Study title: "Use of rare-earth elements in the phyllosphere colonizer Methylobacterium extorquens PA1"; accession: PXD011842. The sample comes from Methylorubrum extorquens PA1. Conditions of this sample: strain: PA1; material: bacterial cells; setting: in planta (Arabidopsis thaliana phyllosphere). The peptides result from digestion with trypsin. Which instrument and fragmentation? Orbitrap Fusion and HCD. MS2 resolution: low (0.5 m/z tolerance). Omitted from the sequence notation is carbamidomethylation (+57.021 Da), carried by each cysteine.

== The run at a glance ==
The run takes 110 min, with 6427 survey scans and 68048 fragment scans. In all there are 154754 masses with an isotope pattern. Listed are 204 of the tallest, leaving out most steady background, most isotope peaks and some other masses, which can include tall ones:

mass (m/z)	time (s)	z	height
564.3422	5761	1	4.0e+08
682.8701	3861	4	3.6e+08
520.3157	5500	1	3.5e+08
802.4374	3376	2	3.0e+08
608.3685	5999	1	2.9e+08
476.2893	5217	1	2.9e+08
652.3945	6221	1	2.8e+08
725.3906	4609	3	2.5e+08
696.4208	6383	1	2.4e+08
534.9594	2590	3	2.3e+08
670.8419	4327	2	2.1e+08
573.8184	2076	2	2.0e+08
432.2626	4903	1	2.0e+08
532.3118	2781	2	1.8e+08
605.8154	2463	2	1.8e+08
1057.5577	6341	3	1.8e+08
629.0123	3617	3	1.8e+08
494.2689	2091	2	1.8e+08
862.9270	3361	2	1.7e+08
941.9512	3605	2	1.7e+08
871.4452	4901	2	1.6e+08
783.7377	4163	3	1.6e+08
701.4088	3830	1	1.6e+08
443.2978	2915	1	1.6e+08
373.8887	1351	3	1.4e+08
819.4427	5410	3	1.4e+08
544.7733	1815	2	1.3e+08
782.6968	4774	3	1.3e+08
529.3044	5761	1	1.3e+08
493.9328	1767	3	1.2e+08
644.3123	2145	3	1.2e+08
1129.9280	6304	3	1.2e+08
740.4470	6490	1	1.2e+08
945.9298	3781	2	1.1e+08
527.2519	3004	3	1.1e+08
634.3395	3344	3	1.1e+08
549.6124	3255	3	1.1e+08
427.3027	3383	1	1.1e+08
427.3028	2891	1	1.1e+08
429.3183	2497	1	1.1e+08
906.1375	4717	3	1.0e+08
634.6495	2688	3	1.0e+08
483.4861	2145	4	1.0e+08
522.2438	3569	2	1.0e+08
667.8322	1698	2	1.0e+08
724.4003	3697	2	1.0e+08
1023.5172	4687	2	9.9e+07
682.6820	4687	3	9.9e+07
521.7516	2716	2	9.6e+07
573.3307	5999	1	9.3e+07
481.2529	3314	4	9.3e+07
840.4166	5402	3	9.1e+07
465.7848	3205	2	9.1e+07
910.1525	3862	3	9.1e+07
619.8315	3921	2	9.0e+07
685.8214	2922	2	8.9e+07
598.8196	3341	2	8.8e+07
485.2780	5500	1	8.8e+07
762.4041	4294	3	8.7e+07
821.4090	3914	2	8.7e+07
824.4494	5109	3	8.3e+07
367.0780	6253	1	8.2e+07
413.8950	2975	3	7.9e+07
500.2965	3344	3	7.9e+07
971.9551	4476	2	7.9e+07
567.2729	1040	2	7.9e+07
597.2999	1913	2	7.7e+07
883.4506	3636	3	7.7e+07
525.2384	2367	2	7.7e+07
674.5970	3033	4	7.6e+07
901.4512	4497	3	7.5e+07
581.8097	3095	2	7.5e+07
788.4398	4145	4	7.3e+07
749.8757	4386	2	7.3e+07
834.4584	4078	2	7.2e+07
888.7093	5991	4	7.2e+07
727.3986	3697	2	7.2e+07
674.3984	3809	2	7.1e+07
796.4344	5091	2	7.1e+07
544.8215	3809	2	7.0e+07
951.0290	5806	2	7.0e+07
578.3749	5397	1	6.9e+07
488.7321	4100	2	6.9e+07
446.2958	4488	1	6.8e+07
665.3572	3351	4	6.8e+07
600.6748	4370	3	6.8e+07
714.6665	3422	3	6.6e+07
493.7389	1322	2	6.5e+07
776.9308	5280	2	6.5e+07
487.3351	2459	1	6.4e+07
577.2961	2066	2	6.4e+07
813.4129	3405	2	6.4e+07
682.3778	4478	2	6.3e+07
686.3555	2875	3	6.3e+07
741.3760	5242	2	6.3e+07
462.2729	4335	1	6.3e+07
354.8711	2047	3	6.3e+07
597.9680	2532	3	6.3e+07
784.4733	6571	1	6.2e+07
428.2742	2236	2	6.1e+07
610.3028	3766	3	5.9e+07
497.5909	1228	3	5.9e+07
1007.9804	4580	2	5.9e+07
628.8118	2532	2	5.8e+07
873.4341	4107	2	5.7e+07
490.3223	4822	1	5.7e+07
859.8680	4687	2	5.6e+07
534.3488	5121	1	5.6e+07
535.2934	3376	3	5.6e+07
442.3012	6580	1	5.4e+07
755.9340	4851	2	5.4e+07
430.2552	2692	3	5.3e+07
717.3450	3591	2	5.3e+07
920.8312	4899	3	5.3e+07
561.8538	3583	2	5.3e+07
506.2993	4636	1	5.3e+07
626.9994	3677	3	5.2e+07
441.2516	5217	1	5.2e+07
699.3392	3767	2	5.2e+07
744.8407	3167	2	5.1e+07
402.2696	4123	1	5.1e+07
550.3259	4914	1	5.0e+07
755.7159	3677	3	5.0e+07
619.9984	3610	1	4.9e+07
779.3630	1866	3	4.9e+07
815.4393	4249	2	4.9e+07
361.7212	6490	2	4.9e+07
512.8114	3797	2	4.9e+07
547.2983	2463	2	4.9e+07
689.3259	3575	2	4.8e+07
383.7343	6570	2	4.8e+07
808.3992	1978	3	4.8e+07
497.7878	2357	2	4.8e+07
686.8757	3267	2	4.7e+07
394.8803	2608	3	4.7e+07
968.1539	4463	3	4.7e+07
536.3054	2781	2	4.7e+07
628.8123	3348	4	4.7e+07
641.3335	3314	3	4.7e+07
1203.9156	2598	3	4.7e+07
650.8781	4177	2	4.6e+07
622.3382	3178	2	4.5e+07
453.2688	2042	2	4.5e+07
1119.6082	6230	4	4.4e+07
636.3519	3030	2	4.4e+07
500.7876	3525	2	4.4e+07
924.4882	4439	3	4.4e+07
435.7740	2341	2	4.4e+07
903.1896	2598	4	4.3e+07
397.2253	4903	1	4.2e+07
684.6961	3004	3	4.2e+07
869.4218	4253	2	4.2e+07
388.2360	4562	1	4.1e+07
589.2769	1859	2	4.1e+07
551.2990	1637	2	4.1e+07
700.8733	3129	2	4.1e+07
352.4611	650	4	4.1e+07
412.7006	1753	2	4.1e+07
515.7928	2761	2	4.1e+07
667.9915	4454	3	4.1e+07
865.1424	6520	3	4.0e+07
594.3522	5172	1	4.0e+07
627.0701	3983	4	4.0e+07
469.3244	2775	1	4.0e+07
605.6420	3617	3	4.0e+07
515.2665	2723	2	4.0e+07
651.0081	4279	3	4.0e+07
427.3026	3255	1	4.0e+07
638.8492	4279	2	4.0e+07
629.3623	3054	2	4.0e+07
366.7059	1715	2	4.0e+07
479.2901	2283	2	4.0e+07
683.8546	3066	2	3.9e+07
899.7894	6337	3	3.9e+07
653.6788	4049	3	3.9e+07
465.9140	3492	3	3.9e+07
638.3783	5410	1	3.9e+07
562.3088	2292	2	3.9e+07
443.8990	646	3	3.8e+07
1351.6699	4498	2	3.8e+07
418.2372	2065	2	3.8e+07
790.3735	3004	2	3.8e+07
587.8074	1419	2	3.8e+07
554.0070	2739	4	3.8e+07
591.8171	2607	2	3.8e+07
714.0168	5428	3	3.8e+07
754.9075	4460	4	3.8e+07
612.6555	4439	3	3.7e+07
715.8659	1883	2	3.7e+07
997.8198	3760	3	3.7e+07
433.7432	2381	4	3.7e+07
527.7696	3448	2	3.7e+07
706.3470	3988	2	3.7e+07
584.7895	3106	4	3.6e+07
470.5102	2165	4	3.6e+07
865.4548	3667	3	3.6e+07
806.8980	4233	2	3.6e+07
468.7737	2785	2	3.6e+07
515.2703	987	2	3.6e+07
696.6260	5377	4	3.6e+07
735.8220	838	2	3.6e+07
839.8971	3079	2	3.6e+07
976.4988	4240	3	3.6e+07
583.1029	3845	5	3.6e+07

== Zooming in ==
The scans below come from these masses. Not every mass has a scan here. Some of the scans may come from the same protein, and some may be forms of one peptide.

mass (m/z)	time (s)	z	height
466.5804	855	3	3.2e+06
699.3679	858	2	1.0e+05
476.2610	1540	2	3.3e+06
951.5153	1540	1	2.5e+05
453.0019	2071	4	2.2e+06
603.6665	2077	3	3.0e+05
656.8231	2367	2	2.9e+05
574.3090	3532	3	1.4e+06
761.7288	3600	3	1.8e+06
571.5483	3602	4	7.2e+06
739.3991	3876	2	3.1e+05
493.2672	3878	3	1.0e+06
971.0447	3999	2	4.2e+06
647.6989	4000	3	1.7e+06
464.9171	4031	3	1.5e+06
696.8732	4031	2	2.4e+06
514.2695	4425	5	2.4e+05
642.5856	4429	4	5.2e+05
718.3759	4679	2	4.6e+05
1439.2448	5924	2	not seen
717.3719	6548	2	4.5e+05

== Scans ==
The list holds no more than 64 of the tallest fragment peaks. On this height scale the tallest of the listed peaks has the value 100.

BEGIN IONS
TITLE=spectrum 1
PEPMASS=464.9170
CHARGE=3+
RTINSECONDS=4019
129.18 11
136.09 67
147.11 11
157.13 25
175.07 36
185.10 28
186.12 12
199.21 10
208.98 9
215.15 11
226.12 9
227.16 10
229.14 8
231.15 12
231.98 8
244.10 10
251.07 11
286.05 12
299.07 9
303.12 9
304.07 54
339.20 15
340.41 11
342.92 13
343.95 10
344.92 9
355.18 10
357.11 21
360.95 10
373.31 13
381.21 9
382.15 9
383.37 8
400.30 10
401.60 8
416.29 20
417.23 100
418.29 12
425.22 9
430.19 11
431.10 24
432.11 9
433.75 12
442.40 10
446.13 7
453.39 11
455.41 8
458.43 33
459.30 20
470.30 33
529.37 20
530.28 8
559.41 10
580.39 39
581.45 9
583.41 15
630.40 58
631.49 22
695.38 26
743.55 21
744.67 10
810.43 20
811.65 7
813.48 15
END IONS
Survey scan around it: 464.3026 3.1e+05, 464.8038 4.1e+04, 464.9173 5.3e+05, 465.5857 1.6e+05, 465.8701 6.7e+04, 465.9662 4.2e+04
Matched peaks: imm(Y) = 136.09, y(1)-H2O = 157.13, y(1) = 175.07, b(2)-H2O = 226.12, b(2)-NH3 = 227.16, b(2) = 244.10, y(2) = 304.07, b(3)-H2O or y(5)-H2O++ = 339.20, y(3) = 417.23, y(3) iso1 = 418.29, b(4) = 470.30, y(4) = 580.39, y(4) iso1 = 581.45, b(5) = 583.41, y(10)-H2O++ = 630.40, y(5) = 695.38, y(6) = 810.43, b(7) = 813.48
Top candidate: DKLLLDDYLER, near certain

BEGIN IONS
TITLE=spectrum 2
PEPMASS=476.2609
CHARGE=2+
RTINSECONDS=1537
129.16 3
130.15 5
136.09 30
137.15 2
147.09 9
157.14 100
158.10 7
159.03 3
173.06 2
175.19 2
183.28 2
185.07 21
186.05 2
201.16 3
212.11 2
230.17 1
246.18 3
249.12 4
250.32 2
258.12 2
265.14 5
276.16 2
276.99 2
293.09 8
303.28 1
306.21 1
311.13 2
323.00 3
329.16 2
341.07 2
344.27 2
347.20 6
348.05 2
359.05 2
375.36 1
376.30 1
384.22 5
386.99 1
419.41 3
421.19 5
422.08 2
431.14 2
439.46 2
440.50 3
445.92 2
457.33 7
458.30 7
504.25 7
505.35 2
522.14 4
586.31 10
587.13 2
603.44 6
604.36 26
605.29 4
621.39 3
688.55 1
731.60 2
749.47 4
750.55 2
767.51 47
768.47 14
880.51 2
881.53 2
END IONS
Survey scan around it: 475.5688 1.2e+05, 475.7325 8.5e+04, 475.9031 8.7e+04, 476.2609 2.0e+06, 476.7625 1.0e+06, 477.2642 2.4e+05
Matched peaks: y(1)-H2O = 129.16, y(1)-NH3 = 130.15, imm(Y) = 136.09, y(1) = 147.09, a(2) = 157.14, b(2) = 185.07, y(2) = 246.18, y(3) = 347.20, y(6)++ = 384.22, y(4)-H2O = 457.33, y(4)-NH3 = 458.30, y(5)-H2O = 586.31, y(5)-H2O iso1 = 587.13, y(5) = 604.36, b(5) = 605.29, y(6)-H2O = 749.47, y(6)-H2O iso1 = 750.55, y(6) = 767.51, y(6) iso1 = 768.47, y(7) = 880.51
Top candidate: ALYEQTVK, near certain

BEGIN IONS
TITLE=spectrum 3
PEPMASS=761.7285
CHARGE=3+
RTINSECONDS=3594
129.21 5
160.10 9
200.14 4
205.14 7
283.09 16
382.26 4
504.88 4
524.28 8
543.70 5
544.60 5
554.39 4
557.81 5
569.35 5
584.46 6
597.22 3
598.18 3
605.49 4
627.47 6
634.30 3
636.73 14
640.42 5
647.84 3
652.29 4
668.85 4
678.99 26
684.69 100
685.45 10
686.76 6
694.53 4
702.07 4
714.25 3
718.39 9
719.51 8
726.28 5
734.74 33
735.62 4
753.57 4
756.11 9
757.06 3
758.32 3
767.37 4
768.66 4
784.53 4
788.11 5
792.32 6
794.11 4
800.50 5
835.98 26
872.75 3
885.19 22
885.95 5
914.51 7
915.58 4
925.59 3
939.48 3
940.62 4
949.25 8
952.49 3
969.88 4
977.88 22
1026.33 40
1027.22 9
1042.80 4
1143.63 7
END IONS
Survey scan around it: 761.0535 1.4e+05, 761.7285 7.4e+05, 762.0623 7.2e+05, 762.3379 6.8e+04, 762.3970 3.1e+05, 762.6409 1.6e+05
Matched peaks: a(2) = 205.14, y(4) = 524.28, y(10)++ = 636.73, y(18)+++ = 684.69, y(19)+++ = 718.39, y(12)++ = 734.74, precursor-H2O+++ = 756.11, y(6) = 767.37, y(15)++ = 885.19, y(7) = 914.51, y(7) iso1 = 915.58, y(16)++ or b(17)++ = 949.25, y(17)++ = 977.88, y(18)++ = 1026.33, y(9) = 1143.63
Top candidate: MTPGQVSDPVKTQFGWHVLR, near certain

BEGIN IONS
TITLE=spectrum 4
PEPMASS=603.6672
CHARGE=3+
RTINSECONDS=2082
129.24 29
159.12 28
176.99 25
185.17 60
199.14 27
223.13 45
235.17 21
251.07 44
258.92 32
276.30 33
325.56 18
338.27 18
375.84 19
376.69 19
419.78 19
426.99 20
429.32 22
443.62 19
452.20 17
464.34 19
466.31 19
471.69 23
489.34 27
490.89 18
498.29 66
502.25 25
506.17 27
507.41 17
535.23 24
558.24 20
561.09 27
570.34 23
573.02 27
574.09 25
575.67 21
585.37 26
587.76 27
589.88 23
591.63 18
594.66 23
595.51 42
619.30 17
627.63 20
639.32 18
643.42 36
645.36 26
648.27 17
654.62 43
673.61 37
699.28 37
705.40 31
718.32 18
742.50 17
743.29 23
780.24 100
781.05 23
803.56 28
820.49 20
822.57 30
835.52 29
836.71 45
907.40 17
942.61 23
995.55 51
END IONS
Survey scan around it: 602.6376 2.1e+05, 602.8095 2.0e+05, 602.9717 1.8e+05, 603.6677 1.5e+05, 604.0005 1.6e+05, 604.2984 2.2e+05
Matched peaks: y(3)++ = 159.12, a(2) = 223.13, b(2) = 251.07, b(13)+++ = 498.29, y(5) or y(15)+++ = 558.24, y(12)++ = 673.61, y(14)++ = 780.24, y(15)++ = 836.71
Top candidate: HILVESEDEAKKIAAR, very likely

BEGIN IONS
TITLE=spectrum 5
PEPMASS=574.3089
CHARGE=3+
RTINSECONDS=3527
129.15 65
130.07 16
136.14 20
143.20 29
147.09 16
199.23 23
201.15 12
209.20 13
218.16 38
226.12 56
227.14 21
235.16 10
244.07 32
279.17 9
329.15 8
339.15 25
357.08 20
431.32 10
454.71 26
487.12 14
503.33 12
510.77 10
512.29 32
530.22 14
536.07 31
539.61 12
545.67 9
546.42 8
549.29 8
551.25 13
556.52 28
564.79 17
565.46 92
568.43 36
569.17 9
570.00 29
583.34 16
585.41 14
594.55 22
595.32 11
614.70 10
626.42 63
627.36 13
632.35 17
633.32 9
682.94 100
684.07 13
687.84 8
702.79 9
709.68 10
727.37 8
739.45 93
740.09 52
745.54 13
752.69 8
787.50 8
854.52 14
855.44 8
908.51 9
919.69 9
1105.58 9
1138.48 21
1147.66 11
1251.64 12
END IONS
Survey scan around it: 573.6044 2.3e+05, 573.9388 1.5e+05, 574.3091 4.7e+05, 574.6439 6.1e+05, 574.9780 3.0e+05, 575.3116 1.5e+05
Relative to scan 1, this peptide measures about 328.18 Da heavier. Recurring here: scan 1's b(2) and b(5). Shifted by that mass: that scan's y(1) to 503.33 (y(4) here), y(2) to 632.35 (y(5) here), y(3) to 745.54 (y(6) here), y(4) to 908.51 (y(7) here), y(6) to 1138.48 (y(9) here).
Matched peaks: y(1)-H2O = 129.15, imm(Y) = 136.14, y(1) = 147.09, y(2)-NH3 = 201.15, y(2) = 218.16, b(2)-H2O = 226.12, b(2) = 244.07, a(3) or y(3)-H2O = 329.15, b(3)-H2O = 339.15, b(3) = 357.08, y(7)++ = 454.71, y(4) = 503.33, y(8)++ = 512.29, y(13)+++ = 536.07, b(9)++ = 545.67, b(5)-H2O = 565.46, precursor-H2O+++ = 568.43, y(9)++ = 570.00, b(5) = 583.34, y(10)++ = 626.42, y(5) = 632.35, y(5) iso1 = 633.32, y(11)++ = 682.94, b(11)++ = 687.84, y(6)-H2O = 727.37, y(12)++ = 739.45, y(6) = 745.54, b(12)++ = 752.69, y(7) = 908.51, y(9) = 1138.48, y(10) = 1251.64
Top candidate: DKLLLDDYLEREAK, near certain

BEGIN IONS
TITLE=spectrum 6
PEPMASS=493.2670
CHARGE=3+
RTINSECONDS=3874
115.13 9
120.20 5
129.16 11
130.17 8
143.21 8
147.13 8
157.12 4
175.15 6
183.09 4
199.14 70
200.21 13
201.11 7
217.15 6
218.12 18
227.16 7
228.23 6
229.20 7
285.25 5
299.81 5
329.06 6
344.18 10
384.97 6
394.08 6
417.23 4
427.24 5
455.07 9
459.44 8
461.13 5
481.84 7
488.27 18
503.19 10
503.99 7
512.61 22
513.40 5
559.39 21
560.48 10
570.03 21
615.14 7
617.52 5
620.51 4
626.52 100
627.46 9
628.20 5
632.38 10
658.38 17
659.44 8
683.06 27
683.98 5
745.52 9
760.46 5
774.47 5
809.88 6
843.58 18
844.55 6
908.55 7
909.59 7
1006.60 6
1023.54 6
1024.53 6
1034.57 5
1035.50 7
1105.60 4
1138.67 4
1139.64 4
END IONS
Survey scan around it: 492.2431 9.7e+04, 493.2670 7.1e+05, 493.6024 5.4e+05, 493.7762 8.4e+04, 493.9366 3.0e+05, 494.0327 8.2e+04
Compared with scan 5, the neutral mass is about 243.13 Da lighter. Shared peaks include that scan's y(5), y(6), y(7), y(8)++, y(9), y(9)++, y(10)++ and y(11)++.
Matched peaks: y(1)-H2O = 129.16, y(1) = 147.13, a(2) = 199.14, y(2) = 218.12, b(2) = 227.16, y(3)-H2O = 329.06, y(7)++ or b(4) = 455.07, b(8)++ = 488.27, y(4) = 503.19, y(8)++ = 512.61, y(9)++ = 570.03, y(10)++ = 626.52, y(5) = 632.38, y(11)++ = 683.06, y(6) = 745.52, y(7) = 908.55, y(8) = 1023.54, y(9) = 1138.67
Top candidate: LLLDDYLEREAK, near certain

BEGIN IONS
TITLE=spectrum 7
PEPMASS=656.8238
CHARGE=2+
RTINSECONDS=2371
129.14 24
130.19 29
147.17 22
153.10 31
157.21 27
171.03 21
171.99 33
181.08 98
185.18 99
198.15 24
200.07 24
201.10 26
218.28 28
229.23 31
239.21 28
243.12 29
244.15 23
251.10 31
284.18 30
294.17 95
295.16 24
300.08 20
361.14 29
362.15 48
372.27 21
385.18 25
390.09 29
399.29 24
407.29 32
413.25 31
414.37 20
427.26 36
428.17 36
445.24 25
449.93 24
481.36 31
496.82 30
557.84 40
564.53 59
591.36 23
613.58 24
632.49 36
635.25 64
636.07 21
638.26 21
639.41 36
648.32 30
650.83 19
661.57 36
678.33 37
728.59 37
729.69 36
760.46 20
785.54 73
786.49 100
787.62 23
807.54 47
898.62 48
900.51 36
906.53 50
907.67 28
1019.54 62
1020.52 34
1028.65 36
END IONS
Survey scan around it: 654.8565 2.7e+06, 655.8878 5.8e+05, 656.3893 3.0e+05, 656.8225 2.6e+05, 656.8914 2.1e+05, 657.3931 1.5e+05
Matched peaks: y(1)-H2O = 129.14, y(1)-NH3 = 130.19, y(1) = 147.17, a(1) = 153.10, b(1) = 181.08, y(2)-H2O = 200.07, y(2)-NH3 = 201.10, y(2) = 218.28, b(2) = 294.17, b(3) = 407.29, y(4)-NH3 = 445.24, y(5) = 591.36, y(6) = 678.33, y(7) = 807.54, y(8) = 906.53, y(8) iso1 = 907.67, y(9) = 1019.54, y(9) iso1 = 1020.52
Top candidate: [Carbamyl]-HILVESEDEAK, very likely

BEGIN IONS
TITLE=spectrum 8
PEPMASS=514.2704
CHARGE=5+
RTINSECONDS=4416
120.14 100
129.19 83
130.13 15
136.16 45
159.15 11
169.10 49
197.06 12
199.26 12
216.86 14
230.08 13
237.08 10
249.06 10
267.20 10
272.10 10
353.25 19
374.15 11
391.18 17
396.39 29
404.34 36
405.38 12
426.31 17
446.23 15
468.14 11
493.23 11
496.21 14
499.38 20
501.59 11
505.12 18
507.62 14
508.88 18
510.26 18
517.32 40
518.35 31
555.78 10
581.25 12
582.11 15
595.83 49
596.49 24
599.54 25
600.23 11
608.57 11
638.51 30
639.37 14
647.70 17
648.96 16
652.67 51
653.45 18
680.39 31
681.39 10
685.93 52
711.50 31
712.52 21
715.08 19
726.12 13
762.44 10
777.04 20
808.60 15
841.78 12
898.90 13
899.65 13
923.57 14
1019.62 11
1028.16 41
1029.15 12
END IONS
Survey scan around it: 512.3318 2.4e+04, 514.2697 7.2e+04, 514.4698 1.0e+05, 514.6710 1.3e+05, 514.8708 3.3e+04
Matched peaks: imm(F) = 120.14, y(1)-H2O = 129.19, imm(Y) = 136.16, b(2) = 230.08, y(3) = 404.34, y(3) iso1 = 405.38, b(4) = 426.31, y(4)-H2O or b(9)-H2O++ = 499.38, y(4) = 517.32, y(10)++ = 647.70, y(15)+++ = 648.96, y(5) = 680.39, y(5) iso1 = 681.39, y(11)++ = 711.50, y(12)++ = 777.04, y(6) = 808.60, y(13)++ = 841.78, y(14)++ = 898.90, y(7) = 923.57, y(8)-NH3 = 1019.62
Top candidate: TKPVPTFDEMKEQIDQYLTRK, near certain

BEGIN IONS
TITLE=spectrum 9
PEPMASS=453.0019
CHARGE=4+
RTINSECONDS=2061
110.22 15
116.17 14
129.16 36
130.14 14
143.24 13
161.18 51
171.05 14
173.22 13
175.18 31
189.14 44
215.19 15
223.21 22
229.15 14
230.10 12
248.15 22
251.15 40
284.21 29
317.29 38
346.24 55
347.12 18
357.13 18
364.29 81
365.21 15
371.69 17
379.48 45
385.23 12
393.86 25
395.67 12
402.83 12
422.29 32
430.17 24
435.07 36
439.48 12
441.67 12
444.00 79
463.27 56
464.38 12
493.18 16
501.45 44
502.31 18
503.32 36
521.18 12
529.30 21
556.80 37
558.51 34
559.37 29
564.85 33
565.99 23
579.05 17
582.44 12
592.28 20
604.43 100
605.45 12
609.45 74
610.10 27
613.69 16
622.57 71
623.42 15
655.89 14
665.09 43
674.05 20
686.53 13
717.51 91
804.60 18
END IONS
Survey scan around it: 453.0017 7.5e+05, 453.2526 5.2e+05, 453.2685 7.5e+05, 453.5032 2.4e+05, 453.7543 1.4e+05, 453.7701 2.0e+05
Matched peaks: y(1) = 175.18, a(2) = 223.21, y(2)-NH3 = 229.15, b(2) = 251.15, y(3) = 317.29, b(3)-H2O = 346.24, b(3) = 364.29, b(3) iso1 = 365.21, y(7)++ = 379.48, y(8)++ = 444.00, b(4) = 463.27, b(4) iso1 = 464.38, y(9)++ = 501.45, y(5) = 558.51, y(11)++ = 609.45, y(12)++ = 674.05, y(6) = 686.53
Top candidate: HILVESEDEAKKIAAR, near certain

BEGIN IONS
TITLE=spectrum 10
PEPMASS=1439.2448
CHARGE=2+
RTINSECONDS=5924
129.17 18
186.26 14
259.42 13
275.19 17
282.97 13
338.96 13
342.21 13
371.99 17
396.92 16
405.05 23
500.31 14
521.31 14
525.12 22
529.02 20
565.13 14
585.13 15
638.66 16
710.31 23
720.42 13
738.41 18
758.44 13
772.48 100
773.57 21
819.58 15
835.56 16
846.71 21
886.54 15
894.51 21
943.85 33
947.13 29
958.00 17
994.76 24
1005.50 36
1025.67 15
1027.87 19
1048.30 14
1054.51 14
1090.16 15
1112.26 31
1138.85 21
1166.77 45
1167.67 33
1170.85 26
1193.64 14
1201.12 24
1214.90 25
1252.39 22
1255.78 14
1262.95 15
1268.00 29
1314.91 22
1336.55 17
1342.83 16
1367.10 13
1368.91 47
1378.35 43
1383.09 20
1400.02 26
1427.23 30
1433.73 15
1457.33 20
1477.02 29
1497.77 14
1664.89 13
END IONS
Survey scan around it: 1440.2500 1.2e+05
Matched peaks: y(1)-H2O = 129.17, a(2) = 186.26, y(3) = 275.19, b(6)-H2O = 565.13, b(8)-NH3 = 738.41, y(8) = 772.48, y(8) iso1 = 773.57, b(11) = 1054.51, y(14) = 1368.91, y(15) = 1497.77
Top candidate: VNGQAITAADLAIAAEDPALSLPGVDEGAK, toss-up

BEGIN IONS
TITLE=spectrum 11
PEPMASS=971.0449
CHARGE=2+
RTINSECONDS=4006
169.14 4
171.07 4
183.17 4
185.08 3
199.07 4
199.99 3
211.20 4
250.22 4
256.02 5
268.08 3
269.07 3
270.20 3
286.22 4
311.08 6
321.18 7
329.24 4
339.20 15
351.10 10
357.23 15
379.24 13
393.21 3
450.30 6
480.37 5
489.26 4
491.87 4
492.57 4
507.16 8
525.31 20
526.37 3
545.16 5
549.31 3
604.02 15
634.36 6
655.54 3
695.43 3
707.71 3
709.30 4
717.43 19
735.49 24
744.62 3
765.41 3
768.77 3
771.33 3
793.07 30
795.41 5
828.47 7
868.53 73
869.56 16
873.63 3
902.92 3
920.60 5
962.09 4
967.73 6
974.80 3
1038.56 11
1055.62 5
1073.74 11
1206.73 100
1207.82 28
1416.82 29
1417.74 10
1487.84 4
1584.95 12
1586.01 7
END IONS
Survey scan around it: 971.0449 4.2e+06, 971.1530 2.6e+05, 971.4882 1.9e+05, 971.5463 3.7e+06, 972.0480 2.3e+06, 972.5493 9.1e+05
Matched peaks: a(2) = 171.07, b(2) = 199.07, b(3)-H2O = 268.08, b(3) = 286.22, a(4) = 329.24, b(4)-H2O = 339.20, b(4) = 357.23, b(6)-H2O = 507.16, b(6) = 525.31, b(6) iso1 = 526.37, y(12)++ = 604.02, b(8)-H2O = 717.43, b(8) = 735.49, y(15)++ = 744.62, y(7) = 771.33, y(16)++ = 793.07, y(17)++ = 828.47, y(8) = 868.53, y(8) iso1 = 869.56, y(19)++ = 920.60, precursor-H2O++ = 962.09, y(9) = 967.73, y(10) = 1038.56, b(12)-H2O = 1055.62, b(12) = 1073.74, y(12) = 1206.73, y(12) iso1 = 1207.82, y(14) = 1416.82, y(14) iso1 = 1417.74, y(15) = 1487.84, y(16) = 1584.95, y(16) iso1 = 1586.01
Top candidate: TPSAPAPIPAAVPPETVVAR, near certain

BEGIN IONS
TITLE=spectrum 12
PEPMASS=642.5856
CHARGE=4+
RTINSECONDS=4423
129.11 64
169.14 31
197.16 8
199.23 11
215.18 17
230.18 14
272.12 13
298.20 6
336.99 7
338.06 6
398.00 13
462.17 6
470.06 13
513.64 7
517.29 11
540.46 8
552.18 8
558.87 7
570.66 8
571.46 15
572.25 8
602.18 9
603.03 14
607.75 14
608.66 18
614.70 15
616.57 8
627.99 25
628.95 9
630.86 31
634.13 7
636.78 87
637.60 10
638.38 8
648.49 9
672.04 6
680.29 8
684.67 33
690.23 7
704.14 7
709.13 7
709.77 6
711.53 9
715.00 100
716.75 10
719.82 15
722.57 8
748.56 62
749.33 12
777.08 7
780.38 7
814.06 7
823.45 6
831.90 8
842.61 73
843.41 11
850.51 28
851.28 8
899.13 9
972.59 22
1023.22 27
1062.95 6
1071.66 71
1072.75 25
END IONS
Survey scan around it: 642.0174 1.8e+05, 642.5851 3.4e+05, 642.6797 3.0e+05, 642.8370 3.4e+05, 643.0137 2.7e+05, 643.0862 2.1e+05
Same neutral mass as scan 8, at another charge and at about the same time. Recurring here: scan 8's b(2), y(4), y(5), y(11)++, y(12)++ and y(14)++.
Matched peaks: y(1)-H2O = 129.11, b(2) = 230.18, y(7)++ = 462.17, y(4) = 517.29, y(5) = 680.29, b(17)+++ = 684.67, y(11)++ = 711.53, y(17)+++ = 715.00, y(12)++ = 777.08, y(19)+++ = 780.38, b(14)-H2O++ = 814.06, y(14)++ = 899.13, y(15)++ = 972.59, y(16)++ = 1023.22, y(17)++ = 1071.66
Top candidate: TKPVPTFDEMKEQIDQYLTRK, near certain

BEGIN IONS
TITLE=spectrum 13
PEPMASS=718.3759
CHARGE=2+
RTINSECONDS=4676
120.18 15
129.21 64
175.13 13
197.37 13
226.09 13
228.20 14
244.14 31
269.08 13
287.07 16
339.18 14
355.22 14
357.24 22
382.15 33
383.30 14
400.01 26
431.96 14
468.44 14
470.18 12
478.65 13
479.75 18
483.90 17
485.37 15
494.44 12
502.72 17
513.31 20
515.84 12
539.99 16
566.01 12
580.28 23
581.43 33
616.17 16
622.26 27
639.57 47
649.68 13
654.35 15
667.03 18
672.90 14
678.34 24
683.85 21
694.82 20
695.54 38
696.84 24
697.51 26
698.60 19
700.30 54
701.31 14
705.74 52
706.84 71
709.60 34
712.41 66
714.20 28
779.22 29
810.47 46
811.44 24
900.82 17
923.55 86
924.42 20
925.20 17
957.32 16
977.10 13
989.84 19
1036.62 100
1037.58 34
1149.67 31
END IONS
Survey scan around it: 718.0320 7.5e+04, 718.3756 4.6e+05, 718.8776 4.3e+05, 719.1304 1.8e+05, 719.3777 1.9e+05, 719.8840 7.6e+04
Against scan 1, this peptide measures about 43.01 Da heavier. Shared peaks include that scan's y(1), y(4), y(5) and y(6). Moved by the same mass: scan 1's b(4) to 513.31.
Matched peaks: y(1) = 175.13, a(4) = 485.37, b(4) = 513.31, y(4) = 580.28, y(10)++ = 639.57, y(5) = 695.54, precursor-H2O++ = 709.60, y(6) = 810.47, y(6) iso1 = 811.44, y(7) = 923.55, y(7) iso1 = 924.42, y(8) = 1036.62, y(8) iso1 = 1037.58, y(9) = 1149.67
Top candidate: [Carbamyl]-DKLLLDDYLER, toss-up; or DK[Carbamyl]LLLDDYLER, long shot
These differ only in where the modification sits.

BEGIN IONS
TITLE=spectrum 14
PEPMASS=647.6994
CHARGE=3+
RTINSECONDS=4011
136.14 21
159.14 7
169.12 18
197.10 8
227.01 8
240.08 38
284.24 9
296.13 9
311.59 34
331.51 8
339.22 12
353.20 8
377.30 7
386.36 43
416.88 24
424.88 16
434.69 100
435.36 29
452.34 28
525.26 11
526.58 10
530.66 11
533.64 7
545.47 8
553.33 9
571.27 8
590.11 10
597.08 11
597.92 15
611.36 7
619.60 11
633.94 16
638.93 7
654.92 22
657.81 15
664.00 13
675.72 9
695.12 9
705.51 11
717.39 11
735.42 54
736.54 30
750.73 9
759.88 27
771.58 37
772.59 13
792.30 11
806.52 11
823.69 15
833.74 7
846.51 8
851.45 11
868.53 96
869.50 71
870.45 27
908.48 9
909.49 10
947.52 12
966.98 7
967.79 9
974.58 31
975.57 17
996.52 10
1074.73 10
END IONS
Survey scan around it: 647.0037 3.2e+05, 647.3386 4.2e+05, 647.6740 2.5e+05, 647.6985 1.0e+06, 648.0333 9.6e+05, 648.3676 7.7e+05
The same neutral mass as scan 11, at another charge and at about the same time. Shared peaks include that scan's b(6), b(8), y(7), y(8) and y(9).
Matched peaks: b(4)-H2O = 339.22, y(7)++ = 386.36, y(8)++ = 434.69, b(10)++ = 452.34, b(6) = 525.26, y(5) = 545.47, b(8)-H2O = 717.39, b(8) = 735.42, b(8) iso1 = 736.54, y(7) = 771.58, y(7) iso1 = 772.59, y(8)-NH3 = 851.45, y(8) = 868.53, y(9) = 967.79, b(11) = 974.58, b(11) iso1 = 975.57
Top candidate: TPSAPAPIPAAVPPETVVAR, very likely

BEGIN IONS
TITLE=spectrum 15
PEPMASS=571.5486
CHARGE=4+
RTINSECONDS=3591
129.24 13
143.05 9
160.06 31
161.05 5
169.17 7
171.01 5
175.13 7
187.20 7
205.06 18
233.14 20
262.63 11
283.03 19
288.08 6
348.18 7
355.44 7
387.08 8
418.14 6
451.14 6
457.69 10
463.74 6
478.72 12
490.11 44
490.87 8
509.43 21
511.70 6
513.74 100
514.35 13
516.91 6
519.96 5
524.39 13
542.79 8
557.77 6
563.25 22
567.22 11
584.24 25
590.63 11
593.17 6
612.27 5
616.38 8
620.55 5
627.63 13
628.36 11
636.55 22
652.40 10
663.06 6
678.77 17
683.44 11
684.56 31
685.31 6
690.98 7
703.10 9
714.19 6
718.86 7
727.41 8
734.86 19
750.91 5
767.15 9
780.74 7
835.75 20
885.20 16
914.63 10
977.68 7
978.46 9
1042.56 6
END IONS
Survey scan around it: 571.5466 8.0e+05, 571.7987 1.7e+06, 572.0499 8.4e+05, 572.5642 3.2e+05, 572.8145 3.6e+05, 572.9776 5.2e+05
Same neutral mass as scan 3, in a different charge state and at about the same time. Shared peaks include scan 3's y(4), y(7), y(10)++, y(12)++, y(15)++, y(17)++ and y(18)+++.
Matched peaks: y(1) = 175.13, a(2) = 205.06, b(2) = 233.14, y(4)++ = 262.63, y(2) = 288.08, y(12)+++ = 490.11, y(4) = 524.39, precursor-H2O++++ = 567.22, y(15)+++ = 590.63, y(10)++ = 636.55, y(17)+++ = 652.40, b(7)-H2O = 683.44, y(18)+++ = 684.56, b(13)++ = 685.31, y(12)++ = 734.86, y(14)++ = 835.75, y(15)++ = 885.20, y(7) = 914.63, y(17)++ = 977.68, y(8) = 1042.56
Top candidate: MTPGQVSDPVKTQFGWHVLR, near certain

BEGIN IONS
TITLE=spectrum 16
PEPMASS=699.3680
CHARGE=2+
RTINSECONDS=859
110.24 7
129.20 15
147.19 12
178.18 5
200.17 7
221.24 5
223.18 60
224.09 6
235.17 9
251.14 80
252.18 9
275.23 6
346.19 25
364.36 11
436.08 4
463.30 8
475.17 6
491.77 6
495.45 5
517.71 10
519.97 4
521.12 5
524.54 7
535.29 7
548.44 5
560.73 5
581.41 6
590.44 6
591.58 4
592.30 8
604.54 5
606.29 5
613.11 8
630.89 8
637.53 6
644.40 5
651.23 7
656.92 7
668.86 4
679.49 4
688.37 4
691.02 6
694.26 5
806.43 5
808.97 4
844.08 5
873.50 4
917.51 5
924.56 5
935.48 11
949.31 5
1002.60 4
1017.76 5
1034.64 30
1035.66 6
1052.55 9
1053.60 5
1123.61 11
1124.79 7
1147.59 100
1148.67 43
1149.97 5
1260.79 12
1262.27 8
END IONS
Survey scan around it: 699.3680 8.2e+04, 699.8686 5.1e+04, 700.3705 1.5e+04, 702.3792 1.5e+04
Compared with scan 9, this peptide measures about 411.26 Da lighter. The peaks in common include scan 9's b(2), b(3) and b(4). Shifted by that mass: scan 9's y(5) to 147.19 (y(1) here), y(6) to 275.23 (y(2) here).
Matched peaks: y(1)-H2O = 129.20, y(1) = 147.19, a(2) = 223.18, b(2) = 251.14, y(2) = 275.23, y(3) or b(3)-H2O = 346.19, b(3) = 364.36, b(4) = 463.30, y(4) = 475.17, y(9)++ or b(9)-H2O++ = 517.71, y(5) = 590.44, b(5) = 592.30, y(11)++ = 630.89, b(6) = 679.49, y(7) = 806.43, y(8)-H2O = 917.51, y(8) = 935.48, y(9) = 1034.64, y(9) iso1 = 1035.66, b(9) = 1052.55, b(9) iso1 = 1053.60, b(10) = 1123.61, b(10) iso1 = 1124.79, y(10) = 1147.59, y(10) iso1 = 1148.67, y(11) = 1260.79
Top candidate: HILVESEDEAKK, near certain

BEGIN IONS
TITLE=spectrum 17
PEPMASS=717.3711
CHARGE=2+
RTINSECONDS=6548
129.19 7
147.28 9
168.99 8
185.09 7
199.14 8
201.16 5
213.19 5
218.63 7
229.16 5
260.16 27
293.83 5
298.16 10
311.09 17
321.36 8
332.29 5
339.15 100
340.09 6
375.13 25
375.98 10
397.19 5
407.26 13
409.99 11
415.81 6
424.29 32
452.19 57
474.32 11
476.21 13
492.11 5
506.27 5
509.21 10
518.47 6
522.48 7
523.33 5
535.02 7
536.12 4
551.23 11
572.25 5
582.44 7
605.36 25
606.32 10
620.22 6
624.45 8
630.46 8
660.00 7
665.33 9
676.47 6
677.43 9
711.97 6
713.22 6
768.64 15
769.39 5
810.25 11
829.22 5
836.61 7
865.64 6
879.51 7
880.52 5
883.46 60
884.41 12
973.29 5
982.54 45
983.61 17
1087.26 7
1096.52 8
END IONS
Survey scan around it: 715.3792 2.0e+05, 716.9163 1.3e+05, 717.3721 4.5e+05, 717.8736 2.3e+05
Matched peaks: y(1)-H2O = 129.19, y(1) = 147.28, y(2) = 260.16, a(3) = 311.09, b(3)-H2O = 321.36, b(3) = 339.15, y(3) = 375.13, a(4) = 424.29, b(4) = 452.19, y(4) = 474.32, b(5) = 551.23, y(5) = 605.36, y(5) iso1 = 606.32, y(6) = 768.64, y(7) = 883.46, y(7) iso1 = 884.41, y(8) = 982.54, y(8) iso1 = 983.61
Top candidate: [Gln->pyro-Glu]-QNLLVDYMVDLK, near certain

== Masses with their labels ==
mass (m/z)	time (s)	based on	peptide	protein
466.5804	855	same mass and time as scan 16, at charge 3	HILVESEDEAKK	Parvulin-like PPIase (A0A1S1P6Y4)
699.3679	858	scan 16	HILVESEDEAKK	Parvulin-like PPIase (A0A1S1P6Y4)
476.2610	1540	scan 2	ALYEQTVK	Parvulin-like PPIase (A0A1S1P6Y4)
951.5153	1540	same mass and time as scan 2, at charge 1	ALYEQTVK	Parvulin-like PPIase (A0A1S1P6Y4)
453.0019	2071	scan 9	HILVESEDEAKKIAAR	Parvulin-like PPIase (A0A1S1P6Y4)
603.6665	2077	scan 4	HILVESEDEAKKIAAR	Parvulin-like PPIase (A0A1S1P6Y4)
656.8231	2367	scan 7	[Carbamyl]-HILVESEDEAK	Parvulin-like PPIase (A0A1S1P6Y4)
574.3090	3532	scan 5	DKLLLDDYLEREAK	Parvulin-like PPIase (A0A1S1P6Y4)
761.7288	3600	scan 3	MTPGQVSDPVKTQFGWHVLR	Parvulin-like PPIase (A0A1S1P6Y4)
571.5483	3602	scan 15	MTPGQVSDPVKTQFGWHVLR	Parvulin-like PPIase (A0A1S1P6Y4)
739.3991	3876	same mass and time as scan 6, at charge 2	LLLDDYLEREAK	Parvulin-like PPIase (A0A1S1P6Y4)
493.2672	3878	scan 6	LLLDDYLEREAK	Parvulin-like PPIase (A0A1S1P6Y4)
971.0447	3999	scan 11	TPSAPAPIPAAVPPETVVAR	Parvulin-like PPIase (A0A1S1P6Y4)
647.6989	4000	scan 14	TPSAPAPIPAAVPPETVVAR	Parvulin-like PPIase (A0A1S1P6Y4)
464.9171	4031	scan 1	DKLLLDDYLER	Parvulin-like PPIase (A0A1S1P6Y4)
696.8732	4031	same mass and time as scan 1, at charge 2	DKLLLDDYLER	Parvulin-like PPIase (A0A1S1P6Y4)
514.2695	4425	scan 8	TKPVPTFDEMKEQIDQYLTRK	Parvulin-like PPIase (A0A1S1P6Y4)
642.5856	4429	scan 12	TKPVPTFDEMKEQIDQYLTRK	Parvulin-like PPIase (A0A1S1P6Y4)
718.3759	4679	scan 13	[Carbamyl]-DKLLLDDYLER (uncertain)	Parvulin-like PPIase (A0A1S1P6Y4), if the peptide is right
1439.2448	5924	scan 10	VNGQAITAADLAIAAEDPALSLPGVDEGAK (uncertain)	Parvulin-like PPIase (A0A1S1P6Y4), if the peptide is right
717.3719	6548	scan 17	[Gln->pyro-Glu]-QNLLVDYMVDLK	Parvulin-like PPIase (A0A1S1P6Y4)

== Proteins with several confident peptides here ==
- Scans 1, 2, 3, 4, 5, 6, 7, 8, 9, 11, 12, 14, 15, 16 and 17: 11 peptides of Parvulin-like PPIase (BK022_07990, A0A1S1P6Y4, Methylorubrum extorquens). These scans cover residues 33-52, 83-94, 120-133, 143-150, 162-177, 223-242 and 248-268 of its 300 residues. Scans 10 and 13 may belong here too.